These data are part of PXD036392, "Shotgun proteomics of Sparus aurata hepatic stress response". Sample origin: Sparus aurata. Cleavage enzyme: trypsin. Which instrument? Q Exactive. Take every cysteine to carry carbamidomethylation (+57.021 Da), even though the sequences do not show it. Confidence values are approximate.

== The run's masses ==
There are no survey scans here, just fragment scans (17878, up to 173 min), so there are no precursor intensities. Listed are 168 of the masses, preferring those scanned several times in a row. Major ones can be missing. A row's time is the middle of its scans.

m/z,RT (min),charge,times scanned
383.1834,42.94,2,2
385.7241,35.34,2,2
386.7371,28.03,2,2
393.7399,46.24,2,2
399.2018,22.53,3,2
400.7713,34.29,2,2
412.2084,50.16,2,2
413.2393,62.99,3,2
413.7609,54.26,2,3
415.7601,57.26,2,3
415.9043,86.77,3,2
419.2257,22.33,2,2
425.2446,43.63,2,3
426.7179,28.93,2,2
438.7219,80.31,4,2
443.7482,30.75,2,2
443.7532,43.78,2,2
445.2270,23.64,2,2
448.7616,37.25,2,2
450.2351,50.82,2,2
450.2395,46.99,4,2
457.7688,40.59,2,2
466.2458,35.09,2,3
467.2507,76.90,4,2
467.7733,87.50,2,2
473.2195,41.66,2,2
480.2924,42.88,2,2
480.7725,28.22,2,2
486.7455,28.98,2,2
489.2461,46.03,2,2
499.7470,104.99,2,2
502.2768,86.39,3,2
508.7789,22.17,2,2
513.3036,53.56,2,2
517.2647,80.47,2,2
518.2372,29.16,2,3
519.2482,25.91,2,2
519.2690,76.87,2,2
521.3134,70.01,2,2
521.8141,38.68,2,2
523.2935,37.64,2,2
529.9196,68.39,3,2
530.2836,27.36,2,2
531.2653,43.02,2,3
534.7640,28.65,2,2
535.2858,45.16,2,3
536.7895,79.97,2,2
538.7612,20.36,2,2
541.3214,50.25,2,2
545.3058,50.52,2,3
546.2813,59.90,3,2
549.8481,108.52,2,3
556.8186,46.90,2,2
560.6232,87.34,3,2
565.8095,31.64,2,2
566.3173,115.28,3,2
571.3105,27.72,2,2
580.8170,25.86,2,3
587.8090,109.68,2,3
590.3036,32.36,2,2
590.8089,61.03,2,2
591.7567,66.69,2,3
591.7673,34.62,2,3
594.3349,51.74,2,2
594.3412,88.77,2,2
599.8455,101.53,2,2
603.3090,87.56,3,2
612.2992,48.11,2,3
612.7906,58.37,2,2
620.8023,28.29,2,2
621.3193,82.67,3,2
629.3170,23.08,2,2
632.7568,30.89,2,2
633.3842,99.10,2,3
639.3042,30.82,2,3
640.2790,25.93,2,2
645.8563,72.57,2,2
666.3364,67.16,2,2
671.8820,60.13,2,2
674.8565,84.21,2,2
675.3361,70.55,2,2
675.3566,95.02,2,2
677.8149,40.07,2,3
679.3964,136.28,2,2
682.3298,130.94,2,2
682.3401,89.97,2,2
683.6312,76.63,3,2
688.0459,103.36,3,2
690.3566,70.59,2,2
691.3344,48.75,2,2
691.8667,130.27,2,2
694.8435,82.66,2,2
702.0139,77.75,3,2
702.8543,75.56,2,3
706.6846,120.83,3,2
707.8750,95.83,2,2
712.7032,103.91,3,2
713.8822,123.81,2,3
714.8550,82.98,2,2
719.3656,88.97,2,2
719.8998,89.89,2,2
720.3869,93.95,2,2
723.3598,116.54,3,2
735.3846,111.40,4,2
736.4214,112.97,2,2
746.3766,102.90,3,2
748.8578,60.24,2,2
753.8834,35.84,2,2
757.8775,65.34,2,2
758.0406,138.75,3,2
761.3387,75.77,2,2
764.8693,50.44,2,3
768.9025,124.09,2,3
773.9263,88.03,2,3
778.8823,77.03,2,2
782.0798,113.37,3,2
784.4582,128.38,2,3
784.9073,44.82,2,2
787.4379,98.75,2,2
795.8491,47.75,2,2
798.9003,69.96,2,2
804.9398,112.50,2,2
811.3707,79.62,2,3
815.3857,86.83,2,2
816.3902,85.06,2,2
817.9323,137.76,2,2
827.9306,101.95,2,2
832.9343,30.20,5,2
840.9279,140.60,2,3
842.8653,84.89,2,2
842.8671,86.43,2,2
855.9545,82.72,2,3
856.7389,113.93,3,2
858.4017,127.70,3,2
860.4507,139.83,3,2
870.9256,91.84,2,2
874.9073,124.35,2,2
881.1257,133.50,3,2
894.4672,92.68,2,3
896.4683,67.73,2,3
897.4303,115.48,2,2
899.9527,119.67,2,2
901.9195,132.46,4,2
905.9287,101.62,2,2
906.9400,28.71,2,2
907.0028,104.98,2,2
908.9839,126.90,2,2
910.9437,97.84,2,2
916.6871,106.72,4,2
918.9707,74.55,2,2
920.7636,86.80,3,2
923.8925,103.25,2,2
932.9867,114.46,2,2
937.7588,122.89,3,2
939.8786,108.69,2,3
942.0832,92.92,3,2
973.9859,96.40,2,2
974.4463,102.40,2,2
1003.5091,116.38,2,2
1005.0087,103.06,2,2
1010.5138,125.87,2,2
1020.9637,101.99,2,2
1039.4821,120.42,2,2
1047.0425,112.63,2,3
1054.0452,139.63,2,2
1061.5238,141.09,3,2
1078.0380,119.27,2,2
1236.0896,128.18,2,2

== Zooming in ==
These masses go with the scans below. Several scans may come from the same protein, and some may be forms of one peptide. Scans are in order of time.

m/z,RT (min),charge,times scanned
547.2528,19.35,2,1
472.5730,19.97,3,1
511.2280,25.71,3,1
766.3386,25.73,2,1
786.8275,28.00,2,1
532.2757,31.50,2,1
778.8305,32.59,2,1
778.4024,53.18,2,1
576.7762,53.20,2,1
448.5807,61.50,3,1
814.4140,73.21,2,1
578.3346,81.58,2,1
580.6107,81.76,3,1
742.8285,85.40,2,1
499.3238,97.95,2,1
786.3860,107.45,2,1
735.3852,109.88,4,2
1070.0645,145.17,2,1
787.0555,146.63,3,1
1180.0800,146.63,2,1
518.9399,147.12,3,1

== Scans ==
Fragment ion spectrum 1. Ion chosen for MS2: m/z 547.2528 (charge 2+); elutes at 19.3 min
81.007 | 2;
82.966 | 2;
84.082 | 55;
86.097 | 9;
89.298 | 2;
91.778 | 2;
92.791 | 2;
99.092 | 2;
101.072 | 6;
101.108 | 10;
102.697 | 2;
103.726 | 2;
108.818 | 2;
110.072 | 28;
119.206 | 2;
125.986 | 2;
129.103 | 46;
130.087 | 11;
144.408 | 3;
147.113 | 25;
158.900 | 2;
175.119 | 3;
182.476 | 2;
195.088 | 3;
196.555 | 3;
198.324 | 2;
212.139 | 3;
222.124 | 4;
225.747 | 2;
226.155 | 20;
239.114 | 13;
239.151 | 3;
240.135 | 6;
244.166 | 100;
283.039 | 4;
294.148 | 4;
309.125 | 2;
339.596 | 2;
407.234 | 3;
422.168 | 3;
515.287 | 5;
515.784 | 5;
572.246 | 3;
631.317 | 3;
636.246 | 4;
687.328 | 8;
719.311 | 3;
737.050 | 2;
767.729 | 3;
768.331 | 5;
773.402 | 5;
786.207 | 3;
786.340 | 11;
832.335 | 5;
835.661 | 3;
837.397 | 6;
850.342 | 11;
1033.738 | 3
Assignments: y1 147.113, y2 244.166, b2 239.114, b5 636.246, b7 850.342, y1-H2O 129.103, y1-NH3 130.087, y2-H2O 226.155, b5-CH4SO 572.246, b7-CH4SO 786.340, b7-H2O 832.335, Imm-K-NH3 84.082, Imm-K 101.108, Imm-H 110.072
Possible identities:
1. HTM[+15.9949]SYVDPK - 0.98
Protein: Succinate dehydrogenase [ubiquinone] flavoprotein subunit, mitochondrial (SDHA, A0A0F6MX15)

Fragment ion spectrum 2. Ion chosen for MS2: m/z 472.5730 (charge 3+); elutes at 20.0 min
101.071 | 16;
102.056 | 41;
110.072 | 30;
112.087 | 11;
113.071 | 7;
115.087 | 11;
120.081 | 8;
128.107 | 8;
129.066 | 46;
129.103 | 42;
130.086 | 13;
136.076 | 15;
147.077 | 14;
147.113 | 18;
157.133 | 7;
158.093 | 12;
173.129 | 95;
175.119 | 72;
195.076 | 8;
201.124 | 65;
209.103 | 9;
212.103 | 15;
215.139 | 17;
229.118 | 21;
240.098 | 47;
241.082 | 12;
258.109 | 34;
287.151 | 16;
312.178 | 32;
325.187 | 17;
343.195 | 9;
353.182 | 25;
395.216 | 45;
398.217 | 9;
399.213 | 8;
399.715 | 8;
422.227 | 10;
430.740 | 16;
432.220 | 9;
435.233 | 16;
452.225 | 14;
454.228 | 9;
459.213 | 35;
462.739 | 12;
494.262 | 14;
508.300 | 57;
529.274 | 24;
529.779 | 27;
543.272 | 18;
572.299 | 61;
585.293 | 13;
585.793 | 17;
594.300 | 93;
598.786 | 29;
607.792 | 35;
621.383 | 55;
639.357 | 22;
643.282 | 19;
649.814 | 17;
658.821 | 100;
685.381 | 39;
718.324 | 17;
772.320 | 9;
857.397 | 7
Assignments: y1 175.119, y3 452.225, y5 718.324, y7²⁺ 494.262, y8²⁺ 529.779, y9²⁺ 594.300, y10²⁺ 658.821, b2 229.118, y1-NH3 158.093, y6-NH3 857.397, y9-H2O²⁺ 585.293, y10-H2O²⁺ 649.814, a2 201.124, Imm-E 102.056, Imm-H 110.072, Imm-R-NH3 112.087, Imm-Y 136.076, y9-H2O²⁺ iso1 585.793
Possible identities:
1. VEEAIRHENYR - 0.99
Protein: trypsin (LOC115596837, A0A671WY39)

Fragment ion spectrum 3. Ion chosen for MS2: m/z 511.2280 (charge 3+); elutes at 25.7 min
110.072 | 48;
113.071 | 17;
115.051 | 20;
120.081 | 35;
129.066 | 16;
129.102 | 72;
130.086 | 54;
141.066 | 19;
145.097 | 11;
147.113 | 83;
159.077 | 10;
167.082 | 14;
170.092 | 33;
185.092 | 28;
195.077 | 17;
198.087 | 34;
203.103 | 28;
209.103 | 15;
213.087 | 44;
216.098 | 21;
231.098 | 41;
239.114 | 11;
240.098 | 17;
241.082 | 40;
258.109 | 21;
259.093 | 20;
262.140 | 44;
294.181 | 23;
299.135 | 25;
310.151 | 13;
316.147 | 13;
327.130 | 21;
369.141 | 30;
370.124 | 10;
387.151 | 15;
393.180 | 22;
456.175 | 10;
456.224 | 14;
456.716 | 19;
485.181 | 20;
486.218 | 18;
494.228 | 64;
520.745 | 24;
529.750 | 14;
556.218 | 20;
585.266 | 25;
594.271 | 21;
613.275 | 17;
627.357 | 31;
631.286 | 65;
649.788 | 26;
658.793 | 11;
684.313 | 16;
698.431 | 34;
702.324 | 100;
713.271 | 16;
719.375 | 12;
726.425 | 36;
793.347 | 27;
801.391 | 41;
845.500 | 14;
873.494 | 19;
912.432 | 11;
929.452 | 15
Assignments: y1 147.113, y2 262.140, y3 393.180, y4 494.228, y5 631.286, y5²⁺ 316.147, y6 702.324, y7 801.391, y8 929.452, y9²⁺ 529.750, y10²⁺ 594.271, y11²⁺ 658.793, b2 115.051, b3 216.098, y1-H2O 129.102, y1-NH3 130.086, y5-H2O 613.275, y6-H2O 684.313, y8-NH3 912.432, y8-H2O²⁺ 456.224, y8-NH3²⁺ 456.716, y9-H2O²⁺ 520.745, y10-H2O²⁺ 585.266, y11-H2O²⁺ 649.788, b3-H2O 198.087, b4-H2O 327.130, b5-H2O 456.175, b7-H2O 713.271, int GT-H2O 141.066, int GT 159.077, int TE-CO 203.103, int AH 209.103, int TE-H2O 213.087, int TE 231.098, int HT 239.114, int EQ-H2O 240.098, int EE-H2O 241.082, int EQ 258.109, int EE 259.093, int AHT 310.151, int EEQ-H2O 369.141, int EEQ 387.151, int HTMD 485.181, int EEQV 486.218, Imm-H 110.072
Possible identities:
1. GGTEEEQVAHTMDK - 0.99
Protein: Transaldolase (TALDO1, A0A671TRA6)

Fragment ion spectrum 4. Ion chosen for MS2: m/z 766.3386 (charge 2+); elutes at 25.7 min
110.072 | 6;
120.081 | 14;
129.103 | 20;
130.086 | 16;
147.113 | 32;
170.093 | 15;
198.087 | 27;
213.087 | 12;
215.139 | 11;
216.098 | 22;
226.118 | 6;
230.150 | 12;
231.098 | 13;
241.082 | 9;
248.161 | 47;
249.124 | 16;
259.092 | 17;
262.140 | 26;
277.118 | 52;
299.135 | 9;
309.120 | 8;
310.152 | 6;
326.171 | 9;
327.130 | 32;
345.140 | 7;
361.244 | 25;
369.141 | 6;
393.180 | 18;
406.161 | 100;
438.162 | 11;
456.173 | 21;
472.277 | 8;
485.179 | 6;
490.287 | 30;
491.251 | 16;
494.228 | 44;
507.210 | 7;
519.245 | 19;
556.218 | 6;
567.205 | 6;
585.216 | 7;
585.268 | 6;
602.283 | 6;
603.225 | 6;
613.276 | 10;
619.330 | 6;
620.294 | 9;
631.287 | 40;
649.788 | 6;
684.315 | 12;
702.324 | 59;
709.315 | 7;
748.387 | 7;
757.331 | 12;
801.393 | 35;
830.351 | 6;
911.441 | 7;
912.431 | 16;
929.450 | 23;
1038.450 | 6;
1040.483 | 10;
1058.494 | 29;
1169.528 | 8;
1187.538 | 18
Same neutral mass as scan 3, at another charge and at about the same time. The peaks in common include scan 3's y1, y2, y3, y4, y5, y6, y7 and y8.
Assignments: y1 147.113, y2 262.140, y3 393.180, y4 494.228, y5 631.287, y6 702.324, y7 801.393, y8 929.450, y9 1058.494, y10 1187.538, y12²⁺ 709.315, b3 216.098, b4 345.140, b6 603.225, b8 830.351, b10 1038.450, y1-H2O 129.103, y1-NH3 130.086, y5-H2O 613.276, y6-H2O 684.315, y8-H2O 911.441, y8-NH3 912.431, y9-H2O 1040.483, y10-H2O 1169.528, y10-H2O²⁺ 585.268, y11-H2O²⁺ 649.788, b3-H2O 198.087, b4-H2O 327.130, b5-H2O 456.173, b6-H2O 585.216, prec-H2O²⁺ 757.331, int TE-H2O 213.087, int TE 231.098, int EE-H2O 241.082, int EE 259.092, int AHT 310.152, int HTMD 485.179, Imm-H 110.072
Possible identities:
1. GGTEEEQVAHTMDK - 0.99
Protein: Transaldolase (TALDO1, A0A671TRA6)

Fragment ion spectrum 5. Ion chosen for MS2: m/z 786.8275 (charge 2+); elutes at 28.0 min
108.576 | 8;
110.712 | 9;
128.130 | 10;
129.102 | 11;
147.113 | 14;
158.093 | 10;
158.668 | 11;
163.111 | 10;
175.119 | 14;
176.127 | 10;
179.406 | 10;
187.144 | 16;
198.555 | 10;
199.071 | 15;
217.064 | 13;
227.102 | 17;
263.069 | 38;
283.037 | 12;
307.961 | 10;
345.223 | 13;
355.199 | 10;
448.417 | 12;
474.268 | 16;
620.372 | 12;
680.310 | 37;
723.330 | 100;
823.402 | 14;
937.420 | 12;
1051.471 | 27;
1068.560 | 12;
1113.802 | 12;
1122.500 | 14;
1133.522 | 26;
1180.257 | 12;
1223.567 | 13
Assignments: y1 147.113, y6 723.330, y8 937.420, y9 1051.471, y10 1122.500, y11 1223.567, b2 263.069, y1-H2O 129.102, b2-CH4SO 199.071
Possible identities:
1. M[+15.9949]DSTANDVPNDSYK - 0.99
Protein: Protein disulfide-isomerase A4 (PDIA4, A0A671WKI0)

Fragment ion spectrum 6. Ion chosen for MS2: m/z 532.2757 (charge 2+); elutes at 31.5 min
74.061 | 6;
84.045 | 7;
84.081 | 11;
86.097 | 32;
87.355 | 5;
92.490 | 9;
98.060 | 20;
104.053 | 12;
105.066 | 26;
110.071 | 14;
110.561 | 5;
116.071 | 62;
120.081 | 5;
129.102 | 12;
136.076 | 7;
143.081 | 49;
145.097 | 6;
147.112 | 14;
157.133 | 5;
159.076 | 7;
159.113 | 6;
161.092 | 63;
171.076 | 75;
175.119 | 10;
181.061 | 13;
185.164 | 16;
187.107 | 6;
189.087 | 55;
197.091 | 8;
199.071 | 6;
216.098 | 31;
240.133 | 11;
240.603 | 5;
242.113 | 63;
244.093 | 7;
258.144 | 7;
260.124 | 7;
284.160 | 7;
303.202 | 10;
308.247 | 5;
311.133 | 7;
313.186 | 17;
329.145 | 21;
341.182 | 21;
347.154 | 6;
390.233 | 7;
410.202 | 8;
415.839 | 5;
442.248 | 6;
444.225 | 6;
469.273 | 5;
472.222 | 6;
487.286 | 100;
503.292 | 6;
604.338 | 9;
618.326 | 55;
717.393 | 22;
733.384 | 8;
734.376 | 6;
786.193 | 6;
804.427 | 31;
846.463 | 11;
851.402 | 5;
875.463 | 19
Assignments: y1 147.112, y3 303.202, y4 390.233, y5 487.286, y6 618.326, y7 717.393, y8 804.427, y9 875.463, b2 189.087, b3 260.124, b4 347.154, y1-H2O 129.102, y5-H2O 469.273, b2-H2O 171.076, b3-H2O 242.113, b4-H2O 329.145, a2 161.092, int AS 159.076, int SV-CO 159.113, int SV 187.107, int ASV-H2O 240.133, int ASV 258.144, int PSGV 341.182, Imm-T 74.061, Imm-K-NH3 84.081, Imm-M 104.053
Possible identities:
1. STASVMPSGVK - 0.99
Protein: Sulfide:quinone oxidoreductase, mitochondrial (SQOR, A0A671WFM4)

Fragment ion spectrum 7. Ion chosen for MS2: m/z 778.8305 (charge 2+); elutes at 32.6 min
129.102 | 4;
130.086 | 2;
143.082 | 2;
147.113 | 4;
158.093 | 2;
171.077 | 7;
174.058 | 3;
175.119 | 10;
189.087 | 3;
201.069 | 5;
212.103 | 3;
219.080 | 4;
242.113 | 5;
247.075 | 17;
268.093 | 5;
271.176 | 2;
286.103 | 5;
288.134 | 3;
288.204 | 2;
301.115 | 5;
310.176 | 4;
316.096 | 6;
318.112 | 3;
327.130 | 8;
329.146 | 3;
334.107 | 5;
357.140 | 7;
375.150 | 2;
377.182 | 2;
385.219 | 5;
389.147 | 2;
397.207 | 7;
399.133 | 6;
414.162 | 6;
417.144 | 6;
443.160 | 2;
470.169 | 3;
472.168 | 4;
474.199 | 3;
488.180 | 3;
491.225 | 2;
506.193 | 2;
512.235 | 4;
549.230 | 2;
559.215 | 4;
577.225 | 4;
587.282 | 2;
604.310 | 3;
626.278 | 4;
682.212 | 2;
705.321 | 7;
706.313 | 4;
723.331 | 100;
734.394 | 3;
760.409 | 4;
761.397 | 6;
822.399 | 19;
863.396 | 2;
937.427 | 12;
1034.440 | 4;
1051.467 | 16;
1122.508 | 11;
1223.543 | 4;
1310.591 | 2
Compared with scan 5, this peptide measures about 15.99 Da lighter. Shared peaks include that scan's y1, y6, y8, y9, y10 and y11. Shifted by that mass: that scan's b2 to 247.075.
Assignments: y1 147.113, y2 310.176, y3 397.207, y4 512.235, y5 626.278, y6 723.331, y7 822.399, y8 937.427, y9 1051.467, y10 1122.508, y11 1223.543, y12 1310.591, b2 247.075, b3 334.107, b5 506.193, y1-H2O 129.102, y1-NH3 130.086, y6-H2O 705.321, y9-NH3 1034.440, b3-H2O 316.096, b4-H2O 417.144, b5-H2O 488.180, a2 219.080, int ST-H2O 171.077, int ST 189.087, int PN 212.103, int AND 301.115, int PND 327.130, int NDV 329.146, int DSTA 375.150, int PNDS 414.162, int PNDSY 577.225
Possible identities:
1. MDSTANDVPNDSYK - 0.99
Protein: Protein disulfide-isomerase A4 (PDIA4, A0A671WKI0)

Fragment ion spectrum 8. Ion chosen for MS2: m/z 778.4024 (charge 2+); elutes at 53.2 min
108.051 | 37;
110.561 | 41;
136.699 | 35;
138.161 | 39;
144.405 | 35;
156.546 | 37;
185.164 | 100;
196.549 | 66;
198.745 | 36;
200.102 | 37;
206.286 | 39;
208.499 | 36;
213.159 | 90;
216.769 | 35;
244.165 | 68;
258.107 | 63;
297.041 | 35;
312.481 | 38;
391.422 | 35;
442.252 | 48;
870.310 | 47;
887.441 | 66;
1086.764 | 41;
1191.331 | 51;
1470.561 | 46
Assignments: y2 244.165, y9 887.441, b2 213.159, a2 185.164, int ADA 258.107
Possible identities:
1. LVADAAQGDEASALPK - 0.60
Protein: Progesterone receptor membrane component 2 (PGRMC2, A0A671XLD8), if the peptide is right

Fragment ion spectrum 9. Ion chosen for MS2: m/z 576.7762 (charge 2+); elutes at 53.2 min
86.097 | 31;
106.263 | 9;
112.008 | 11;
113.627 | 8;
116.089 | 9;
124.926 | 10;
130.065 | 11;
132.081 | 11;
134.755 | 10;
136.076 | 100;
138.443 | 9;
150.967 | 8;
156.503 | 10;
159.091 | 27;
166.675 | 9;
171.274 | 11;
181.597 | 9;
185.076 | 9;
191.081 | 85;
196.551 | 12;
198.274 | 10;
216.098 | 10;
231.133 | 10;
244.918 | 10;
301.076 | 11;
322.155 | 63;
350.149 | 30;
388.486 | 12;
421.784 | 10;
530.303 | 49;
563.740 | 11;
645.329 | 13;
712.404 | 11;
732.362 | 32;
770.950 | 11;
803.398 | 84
Assignments: y4 530.303, y5 645.329, y6 732.362, y7 803.398, b2 350.149, a2 322.155, Imm-L/I 86.097, Imm-Y 136.076, Imm-W 159.091
Possible identities:
1. YWASDLQNR - 0.99
Protein: Long-chain specific acyl-CoA dehydrogenase, mitochondrial (ACADL, A0A671WYB1)

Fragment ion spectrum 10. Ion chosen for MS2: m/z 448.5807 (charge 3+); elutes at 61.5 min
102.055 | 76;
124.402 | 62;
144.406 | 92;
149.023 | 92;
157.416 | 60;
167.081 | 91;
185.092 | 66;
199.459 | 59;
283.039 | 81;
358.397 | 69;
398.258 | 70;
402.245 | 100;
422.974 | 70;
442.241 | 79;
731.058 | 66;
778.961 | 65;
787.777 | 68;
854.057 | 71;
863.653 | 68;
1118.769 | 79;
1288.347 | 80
Assignments: y3 402.245, Imm-E 102.055
Possible identities:
1. TAAAVAAESGILNR - 0.60
Protein: a variant or close relative of Sulfide:quinone oxidoreductase, mitochondrial (SQOR, A0A671WFM4), if the peptide is right

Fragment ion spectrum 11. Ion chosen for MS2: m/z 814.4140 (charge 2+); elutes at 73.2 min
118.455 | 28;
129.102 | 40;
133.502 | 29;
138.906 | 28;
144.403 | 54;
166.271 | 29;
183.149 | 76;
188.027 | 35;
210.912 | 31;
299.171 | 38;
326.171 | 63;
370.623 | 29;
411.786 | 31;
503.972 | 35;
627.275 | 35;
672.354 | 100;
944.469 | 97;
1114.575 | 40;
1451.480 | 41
Assignments: y6 672.354, y9 944.469, y11 1114.575, y1-H2O 129.102, int PID 326.171
Possible identities:
1. TSPIDGLSGQPADIEK - 0.60
Protein: a variant or close relative of Calcium-transporting ATPase (LOC115583443, A0A671Y332), if the peptide is right

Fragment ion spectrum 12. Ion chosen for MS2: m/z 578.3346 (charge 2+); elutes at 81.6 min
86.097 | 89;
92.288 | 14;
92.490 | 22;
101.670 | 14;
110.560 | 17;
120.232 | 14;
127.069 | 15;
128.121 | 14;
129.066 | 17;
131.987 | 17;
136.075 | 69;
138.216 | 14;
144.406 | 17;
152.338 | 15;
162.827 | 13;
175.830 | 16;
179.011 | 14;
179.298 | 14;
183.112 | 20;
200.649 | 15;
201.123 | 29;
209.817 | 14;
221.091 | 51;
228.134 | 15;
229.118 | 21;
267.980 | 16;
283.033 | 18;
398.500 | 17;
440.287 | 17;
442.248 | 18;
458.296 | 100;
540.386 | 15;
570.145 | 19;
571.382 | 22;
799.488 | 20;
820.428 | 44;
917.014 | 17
Assignments: y4 458.296, y5 571.382, y7 799.488, b2 129.066, b3 228.134, y4-H2O 440.287, Imm-L/I 86.097
Possible identities:
1. GAVEEVLPTLK - 0.99
Protein: long-chain-fatty-acid--CoA ligase (LOC115579707, A0A671XXF9)

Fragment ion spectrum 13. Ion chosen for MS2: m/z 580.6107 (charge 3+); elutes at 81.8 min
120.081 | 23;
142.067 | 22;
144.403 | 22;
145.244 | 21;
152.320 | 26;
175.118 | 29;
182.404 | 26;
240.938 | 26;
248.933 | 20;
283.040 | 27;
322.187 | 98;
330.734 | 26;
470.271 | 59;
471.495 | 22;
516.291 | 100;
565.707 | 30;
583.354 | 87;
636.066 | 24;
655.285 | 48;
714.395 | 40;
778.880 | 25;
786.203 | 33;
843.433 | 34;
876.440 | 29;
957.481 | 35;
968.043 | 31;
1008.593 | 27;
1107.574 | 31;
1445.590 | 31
Assignments: y1 175.118, y2 322.187, y5 655.285, b4 470.271, b5 583.354, b6 714.395, b7 843.433, b8 957.481, b2-NH3²⁺ 120.081
Possible identities:
1. VRVDIMENQSMDFR - 0.99
Protein: glutathione transferase (GSTM3, A0A671TME4)

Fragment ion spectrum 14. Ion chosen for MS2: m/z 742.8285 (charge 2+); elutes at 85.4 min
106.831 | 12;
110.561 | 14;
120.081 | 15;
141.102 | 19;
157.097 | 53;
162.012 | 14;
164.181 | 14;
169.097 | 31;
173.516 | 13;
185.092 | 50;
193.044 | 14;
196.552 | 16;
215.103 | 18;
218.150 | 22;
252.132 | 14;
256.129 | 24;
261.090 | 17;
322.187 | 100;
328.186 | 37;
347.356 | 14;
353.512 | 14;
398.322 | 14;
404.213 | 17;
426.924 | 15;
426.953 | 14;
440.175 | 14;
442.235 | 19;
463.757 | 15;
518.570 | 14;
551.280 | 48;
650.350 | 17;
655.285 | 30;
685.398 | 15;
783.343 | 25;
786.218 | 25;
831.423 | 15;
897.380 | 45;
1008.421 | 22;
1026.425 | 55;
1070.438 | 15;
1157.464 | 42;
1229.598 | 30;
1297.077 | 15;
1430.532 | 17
Compared with scan 13, this peptide measures about 255.17 Da lighter. Shared peaks include scan 13's y2 and y5. Shifted by that mass: that scan's b4 to 215.103 (b2 here), b5 to 328.186 (b3 here).
Assignments: y2 322.187, y5 655.285, y6 783.343, y7 897.380, y8 1026.425, y9 1157.464, b2 215.103, b3 328.186, y8-H2O 1008.421, Imm-F 120.081
Possible identities:
1. VDIMENQSMDFR - 0.99
Protein: glutathione transferase (GSTM3, A0A671TME4)
Likely also present: SPASDTYIVFGEAK (2+, m/z 742.87): b2 185.092, y2 218.150, b3 256.129, y4 404.213, y5 551.280, y6 650.350, y11 1229.598

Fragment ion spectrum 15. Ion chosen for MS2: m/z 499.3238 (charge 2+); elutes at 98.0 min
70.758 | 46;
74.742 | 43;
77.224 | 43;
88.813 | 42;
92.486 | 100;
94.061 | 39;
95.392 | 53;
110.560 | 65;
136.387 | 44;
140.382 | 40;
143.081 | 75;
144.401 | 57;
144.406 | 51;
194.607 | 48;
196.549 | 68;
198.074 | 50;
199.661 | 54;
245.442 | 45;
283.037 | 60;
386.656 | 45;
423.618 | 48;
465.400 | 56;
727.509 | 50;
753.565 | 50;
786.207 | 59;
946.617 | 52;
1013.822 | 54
Assignments: y7 727.509, b2 143.081
Possible identities:
1. AAAGLLALGLK - 0.60
Protein: Medium-chain acyl-CoA ligase ACSF2, mitochondrial (ACSF2, A0A671Z055), if the peptide is right

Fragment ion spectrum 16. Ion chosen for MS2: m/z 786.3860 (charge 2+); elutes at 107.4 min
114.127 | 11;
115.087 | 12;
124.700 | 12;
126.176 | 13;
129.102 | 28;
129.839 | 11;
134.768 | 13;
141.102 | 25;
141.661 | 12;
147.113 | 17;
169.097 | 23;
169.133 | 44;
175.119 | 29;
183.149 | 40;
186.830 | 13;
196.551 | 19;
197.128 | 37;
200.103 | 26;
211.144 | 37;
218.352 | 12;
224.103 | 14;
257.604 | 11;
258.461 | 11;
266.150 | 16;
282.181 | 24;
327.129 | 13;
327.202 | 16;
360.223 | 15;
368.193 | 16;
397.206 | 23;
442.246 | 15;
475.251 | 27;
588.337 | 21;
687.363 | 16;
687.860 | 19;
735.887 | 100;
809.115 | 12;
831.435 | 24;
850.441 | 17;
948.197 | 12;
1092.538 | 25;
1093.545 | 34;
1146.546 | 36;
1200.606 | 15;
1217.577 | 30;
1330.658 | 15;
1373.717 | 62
Assignments: y1 147.113, y3 360.223, y4 475.251, y5 588.337, y7 831.435, y10 1146.546, y11 1217.577, y12 1330.658, y1-H2O 129.102, b3-H2O 224.103
Possible identities:
1. GSPLADEAGWLDVNK - 0.99
Protein: Sulfide:quinone oxidoreductase, mitochondrial (SQOR, A0A671WFM4)

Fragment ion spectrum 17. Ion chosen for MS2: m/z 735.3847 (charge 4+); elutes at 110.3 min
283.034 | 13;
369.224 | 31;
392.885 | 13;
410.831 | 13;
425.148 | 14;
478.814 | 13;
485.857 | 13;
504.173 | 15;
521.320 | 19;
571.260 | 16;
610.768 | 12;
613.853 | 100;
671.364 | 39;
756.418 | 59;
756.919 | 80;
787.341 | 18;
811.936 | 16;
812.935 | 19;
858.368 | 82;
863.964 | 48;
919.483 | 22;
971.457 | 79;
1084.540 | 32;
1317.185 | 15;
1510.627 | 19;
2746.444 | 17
Assignments: y3 369.224, y11²⁺ 613.853, y12²⁺ 671.364, y14²⁺ 756.418, y16²⁺ 863.964, b5 571.260, b7 787.341, b8 858.368, b9 971.457, b10 1084.540, y15-NH3²⁺ 811.936, y17-NH3²⁺ 919.483, y14²⁺ iso1 756.919
Possible identities:
1. FAHTNSEALLQSQGIDGEGVVLFRPPR - 0.90
Protein: Protein disulfide-isomerase (PDIA3, A0A671XUZ4)

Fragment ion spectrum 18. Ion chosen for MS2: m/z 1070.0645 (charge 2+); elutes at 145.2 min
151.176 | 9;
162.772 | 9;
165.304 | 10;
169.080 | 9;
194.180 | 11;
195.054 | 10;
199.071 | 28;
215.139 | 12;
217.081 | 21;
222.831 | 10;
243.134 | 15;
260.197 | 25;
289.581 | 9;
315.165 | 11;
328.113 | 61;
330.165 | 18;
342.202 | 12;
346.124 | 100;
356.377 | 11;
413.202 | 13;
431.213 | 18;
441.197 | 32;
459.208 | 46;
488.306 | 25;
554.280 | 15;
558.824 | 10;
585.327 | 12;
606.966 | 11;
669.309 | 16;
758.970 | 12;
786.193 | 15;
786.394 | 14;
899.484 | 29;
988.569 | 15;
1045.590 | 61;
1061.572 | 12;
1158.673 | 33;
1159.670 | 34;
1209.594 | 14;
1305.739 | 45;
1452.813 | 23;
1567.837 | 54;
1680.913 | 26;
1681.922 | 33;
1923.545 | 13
Assignments: y2 260.197, y4 488.306, y9 988.569, y10 1045.590, y11 1158.673, y12 1305.739, y13 1452.813, y14 1567.837, y15 1680.913, b2 217.081, b3 346.124, b4 459.208, y5-H2O 585.327, b2-H2O 199.071, b3-H2O 328.113, b4-H2O 441.197, b5-H2O 554.280, b6-H2O 669.309, a4 431.213, int EI-CO 215.139, int EI 243.134, int LGSG 315.165, int SEI 330.165, int IID 342.202, y11 iso1 1159.670, y15 iso1 1681.922
Possible identities:
1. ESEIIDFFLGSGLKDEVLK - 0.99
Protein: Small ribosomal subunit protein uS5 (RPS2, A0A671Y3F5)

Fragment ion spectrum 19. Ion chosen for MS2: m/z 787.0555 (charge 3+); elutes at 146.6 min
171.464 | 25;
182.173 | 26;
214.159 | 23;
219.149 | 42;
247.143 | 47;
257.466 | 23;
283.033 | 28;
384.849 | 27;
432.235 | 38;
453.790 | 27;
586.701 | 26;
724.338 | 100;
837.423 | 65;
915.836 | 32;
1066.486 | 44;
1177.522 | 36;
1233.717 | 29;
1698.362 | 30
Assignments: y3 432.235, y5 724.338, y6 837.423, y8 1066.486, b2 247.143, y9-NH3 1177.522, a2 219.149
Possible identities:
1. VFLALANSMAFQNDIYEWAR - 0.90
Protein: stearoyl-CoA 9-desaturase (SCD1b, J7HGT0)

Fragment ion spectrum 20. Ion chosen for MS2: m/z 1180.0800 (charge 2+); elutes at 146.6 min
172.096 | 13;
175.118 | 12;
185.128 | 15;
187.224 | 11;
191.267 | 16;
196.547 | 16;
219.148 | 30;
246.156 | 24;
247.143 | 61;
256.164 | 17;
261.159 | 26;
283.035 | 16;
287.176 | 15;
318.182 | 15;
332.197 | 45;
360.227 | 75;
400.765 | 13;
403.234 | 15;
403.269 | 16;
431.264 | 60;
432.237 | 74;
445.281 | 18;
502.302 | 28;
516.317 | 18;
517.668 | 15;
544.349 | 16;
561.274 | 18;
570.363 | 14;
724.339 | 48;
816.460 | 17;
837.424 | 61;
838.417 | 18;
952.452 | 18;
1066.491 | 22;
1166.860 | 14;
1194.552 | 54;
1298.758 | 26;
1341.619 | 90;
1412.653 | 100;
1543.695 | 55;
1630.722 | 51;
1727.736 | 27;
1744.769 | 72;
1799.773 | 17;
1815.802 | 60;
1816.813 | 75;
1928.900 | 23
Same neutral mass as scan 19, at another charge and at about the same time. The peaks in common include scan 19's b2, y3, y5, y6 and y8.
Assignments: y1 175.118, y2 246.156, y3 432.237, y4 561.274, y5 724.339, y6 837.424, y7 952.452, y8 1066.491, y9 1194.552, y10 1341.619, y11 1412.653, y12 1543.695, y13 1630.722, y14 1744.769, y15 1815.802, y16 1928.900, b2 247.143, b3 360.227, b4 431.264, b5 544.349, b8 816.460, y14-NH3 1727.736, a2 219.148, a4 403.269, int LA 185.128, int ALA 256.164, int FL 261.159, int FLA 332.197, int FLAL 445.281, y15 iso1 1816.813
Possible identities:
1. VFLALANSMAFQNDIYEWAR - 0.99
Protein: stearoyl-CoA 9-desaturase (SCD1b, J7HGT0)

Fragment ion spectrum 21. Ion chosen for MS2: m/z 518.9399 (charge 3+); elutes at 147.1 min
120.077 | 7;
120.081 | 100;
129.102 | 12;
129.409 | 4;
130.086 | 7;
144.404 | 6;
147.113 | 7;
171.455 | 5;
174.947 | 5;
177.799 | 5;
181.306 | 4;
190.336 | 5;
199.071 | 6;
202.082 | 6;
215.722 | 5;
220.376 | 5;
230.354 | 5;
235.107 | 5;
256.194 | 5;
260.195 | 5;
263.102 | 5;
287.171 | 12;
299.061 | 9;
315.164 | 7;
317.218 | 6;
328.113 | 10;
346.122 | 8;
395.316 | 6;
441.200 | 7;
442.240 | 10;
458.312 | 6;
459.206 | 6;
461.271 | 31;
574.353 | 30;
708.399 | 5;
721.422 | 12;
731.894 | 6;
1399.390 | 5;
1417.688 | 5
Relative to scan 18, this peptide measures about 584.32 Da lighter. Shared peaks include scan 18's b3, b4 and y2. Moved by the same mass: that scan's y10 to 461.271 (y5 here), y11 to 574.353 (y6 here), y12 to 721.422 (y7 here).
Assignments: y1 147.113, y2 260.195, y3 317.218, y5 461.271, y6 574.353, y7 721.422, b3 346.122, b4 459.206, y1-H2O 129.102, y1-NH3 130.086, b2-H2O 199.071, b3-H2O 328.113, b4-H2O 441.200, int GSG 202.082, int DF-CO 235.107, int DF 263.102, int LGSG 315.164, Imm-F 120.081
Possible identities:
1. ESEIIDFFLGSGLK - 0.99
Protein: Small ribosomal subunit protein uS5 (RPS2, A0A671Y3F5)

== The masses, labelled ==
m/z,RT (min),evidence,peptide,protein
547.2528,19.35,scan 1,HTM[+15.9949]SYVDPK,SDHA
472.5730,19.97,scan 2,VEEAIRHENYR,trypsin (A0A671WY39)
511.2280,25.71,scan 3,GGTEEEQVAHTMDK,TALDO1
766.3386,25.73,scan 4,GGTEEEQVAHTMDK,TALDO1
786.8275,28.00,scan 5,M[+15.9949]DSTANDVPNDSYK,PDIA4
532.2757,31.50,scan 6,STASVMPSGVK,SQOR
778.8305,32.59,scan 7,MDSTANDVPNDSYK,PDIA4
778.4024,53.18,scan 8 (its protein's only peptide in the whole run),LVADAAQGDEASALPK (uncertain),"PGRMC2, if the peptide is right (rests on one peptide)"
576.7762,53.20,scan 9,YWASDLQNR,ACADL
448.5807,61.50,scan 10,TAAAVAAESGILNR (uncertain),"a variant or close relative of SQOR, if the peptide is right"
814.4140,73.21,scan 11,TSPIDGLSGQPADIEK (uncertain),"a variant or close relative of Calcium-transporting ATPase (A0A671Y332), if the peptide is right"
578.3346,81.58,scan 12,GAVEEVLPTLK,long-chain-fatty-acid--CoA ligase (A0A671XXF9)
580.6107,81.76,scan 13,VRVDIMENQSMDFR,GSTM3
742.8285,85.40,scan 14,VDIMENQSMDFR,GSTM3
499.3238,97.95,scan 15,AAAGLLALGLK (uncertain),"ACSF2, if the peptide is right"
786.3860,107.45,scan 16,GSPLADEAGWLDVNK,SQOR
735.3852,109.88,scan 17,FAHTNSEALLQSQGIDGEGVVLFRPPR,PDIA3
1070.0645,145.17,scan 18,ESEIIDFFLGSGLKDEVLK,RPS2
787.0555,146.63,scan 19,VFLALANSMAFQNDIYEWAR,SCD1b
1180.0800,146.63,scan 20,VFLALANSMAFQNDIYEWAR,SCD1b
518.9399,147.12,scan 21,ESEIIDFFLGSGLK,RPS2

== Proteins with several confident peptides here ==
- Scans 6 and 16: 2 peptides of Sulfide:quinone oxidoreductase, mitochondrial (SQOR, A0A671WFM4). These scans cover residues 160-170 and 364-378 of its 508 residues. Scan 10 may belong here too.
- Scans 13 and 14: 2 peptides of glutathione transferase (GSTM3, A0A671TME4). These scans cover residues 95-108 of its 219 residues.
- Scans 18 and 21: 2 peptides of Small ribosomal subunit protein uS5 (RPS2, A0A671Y3F5). These scans cover residues 299-317 of its 503 residues.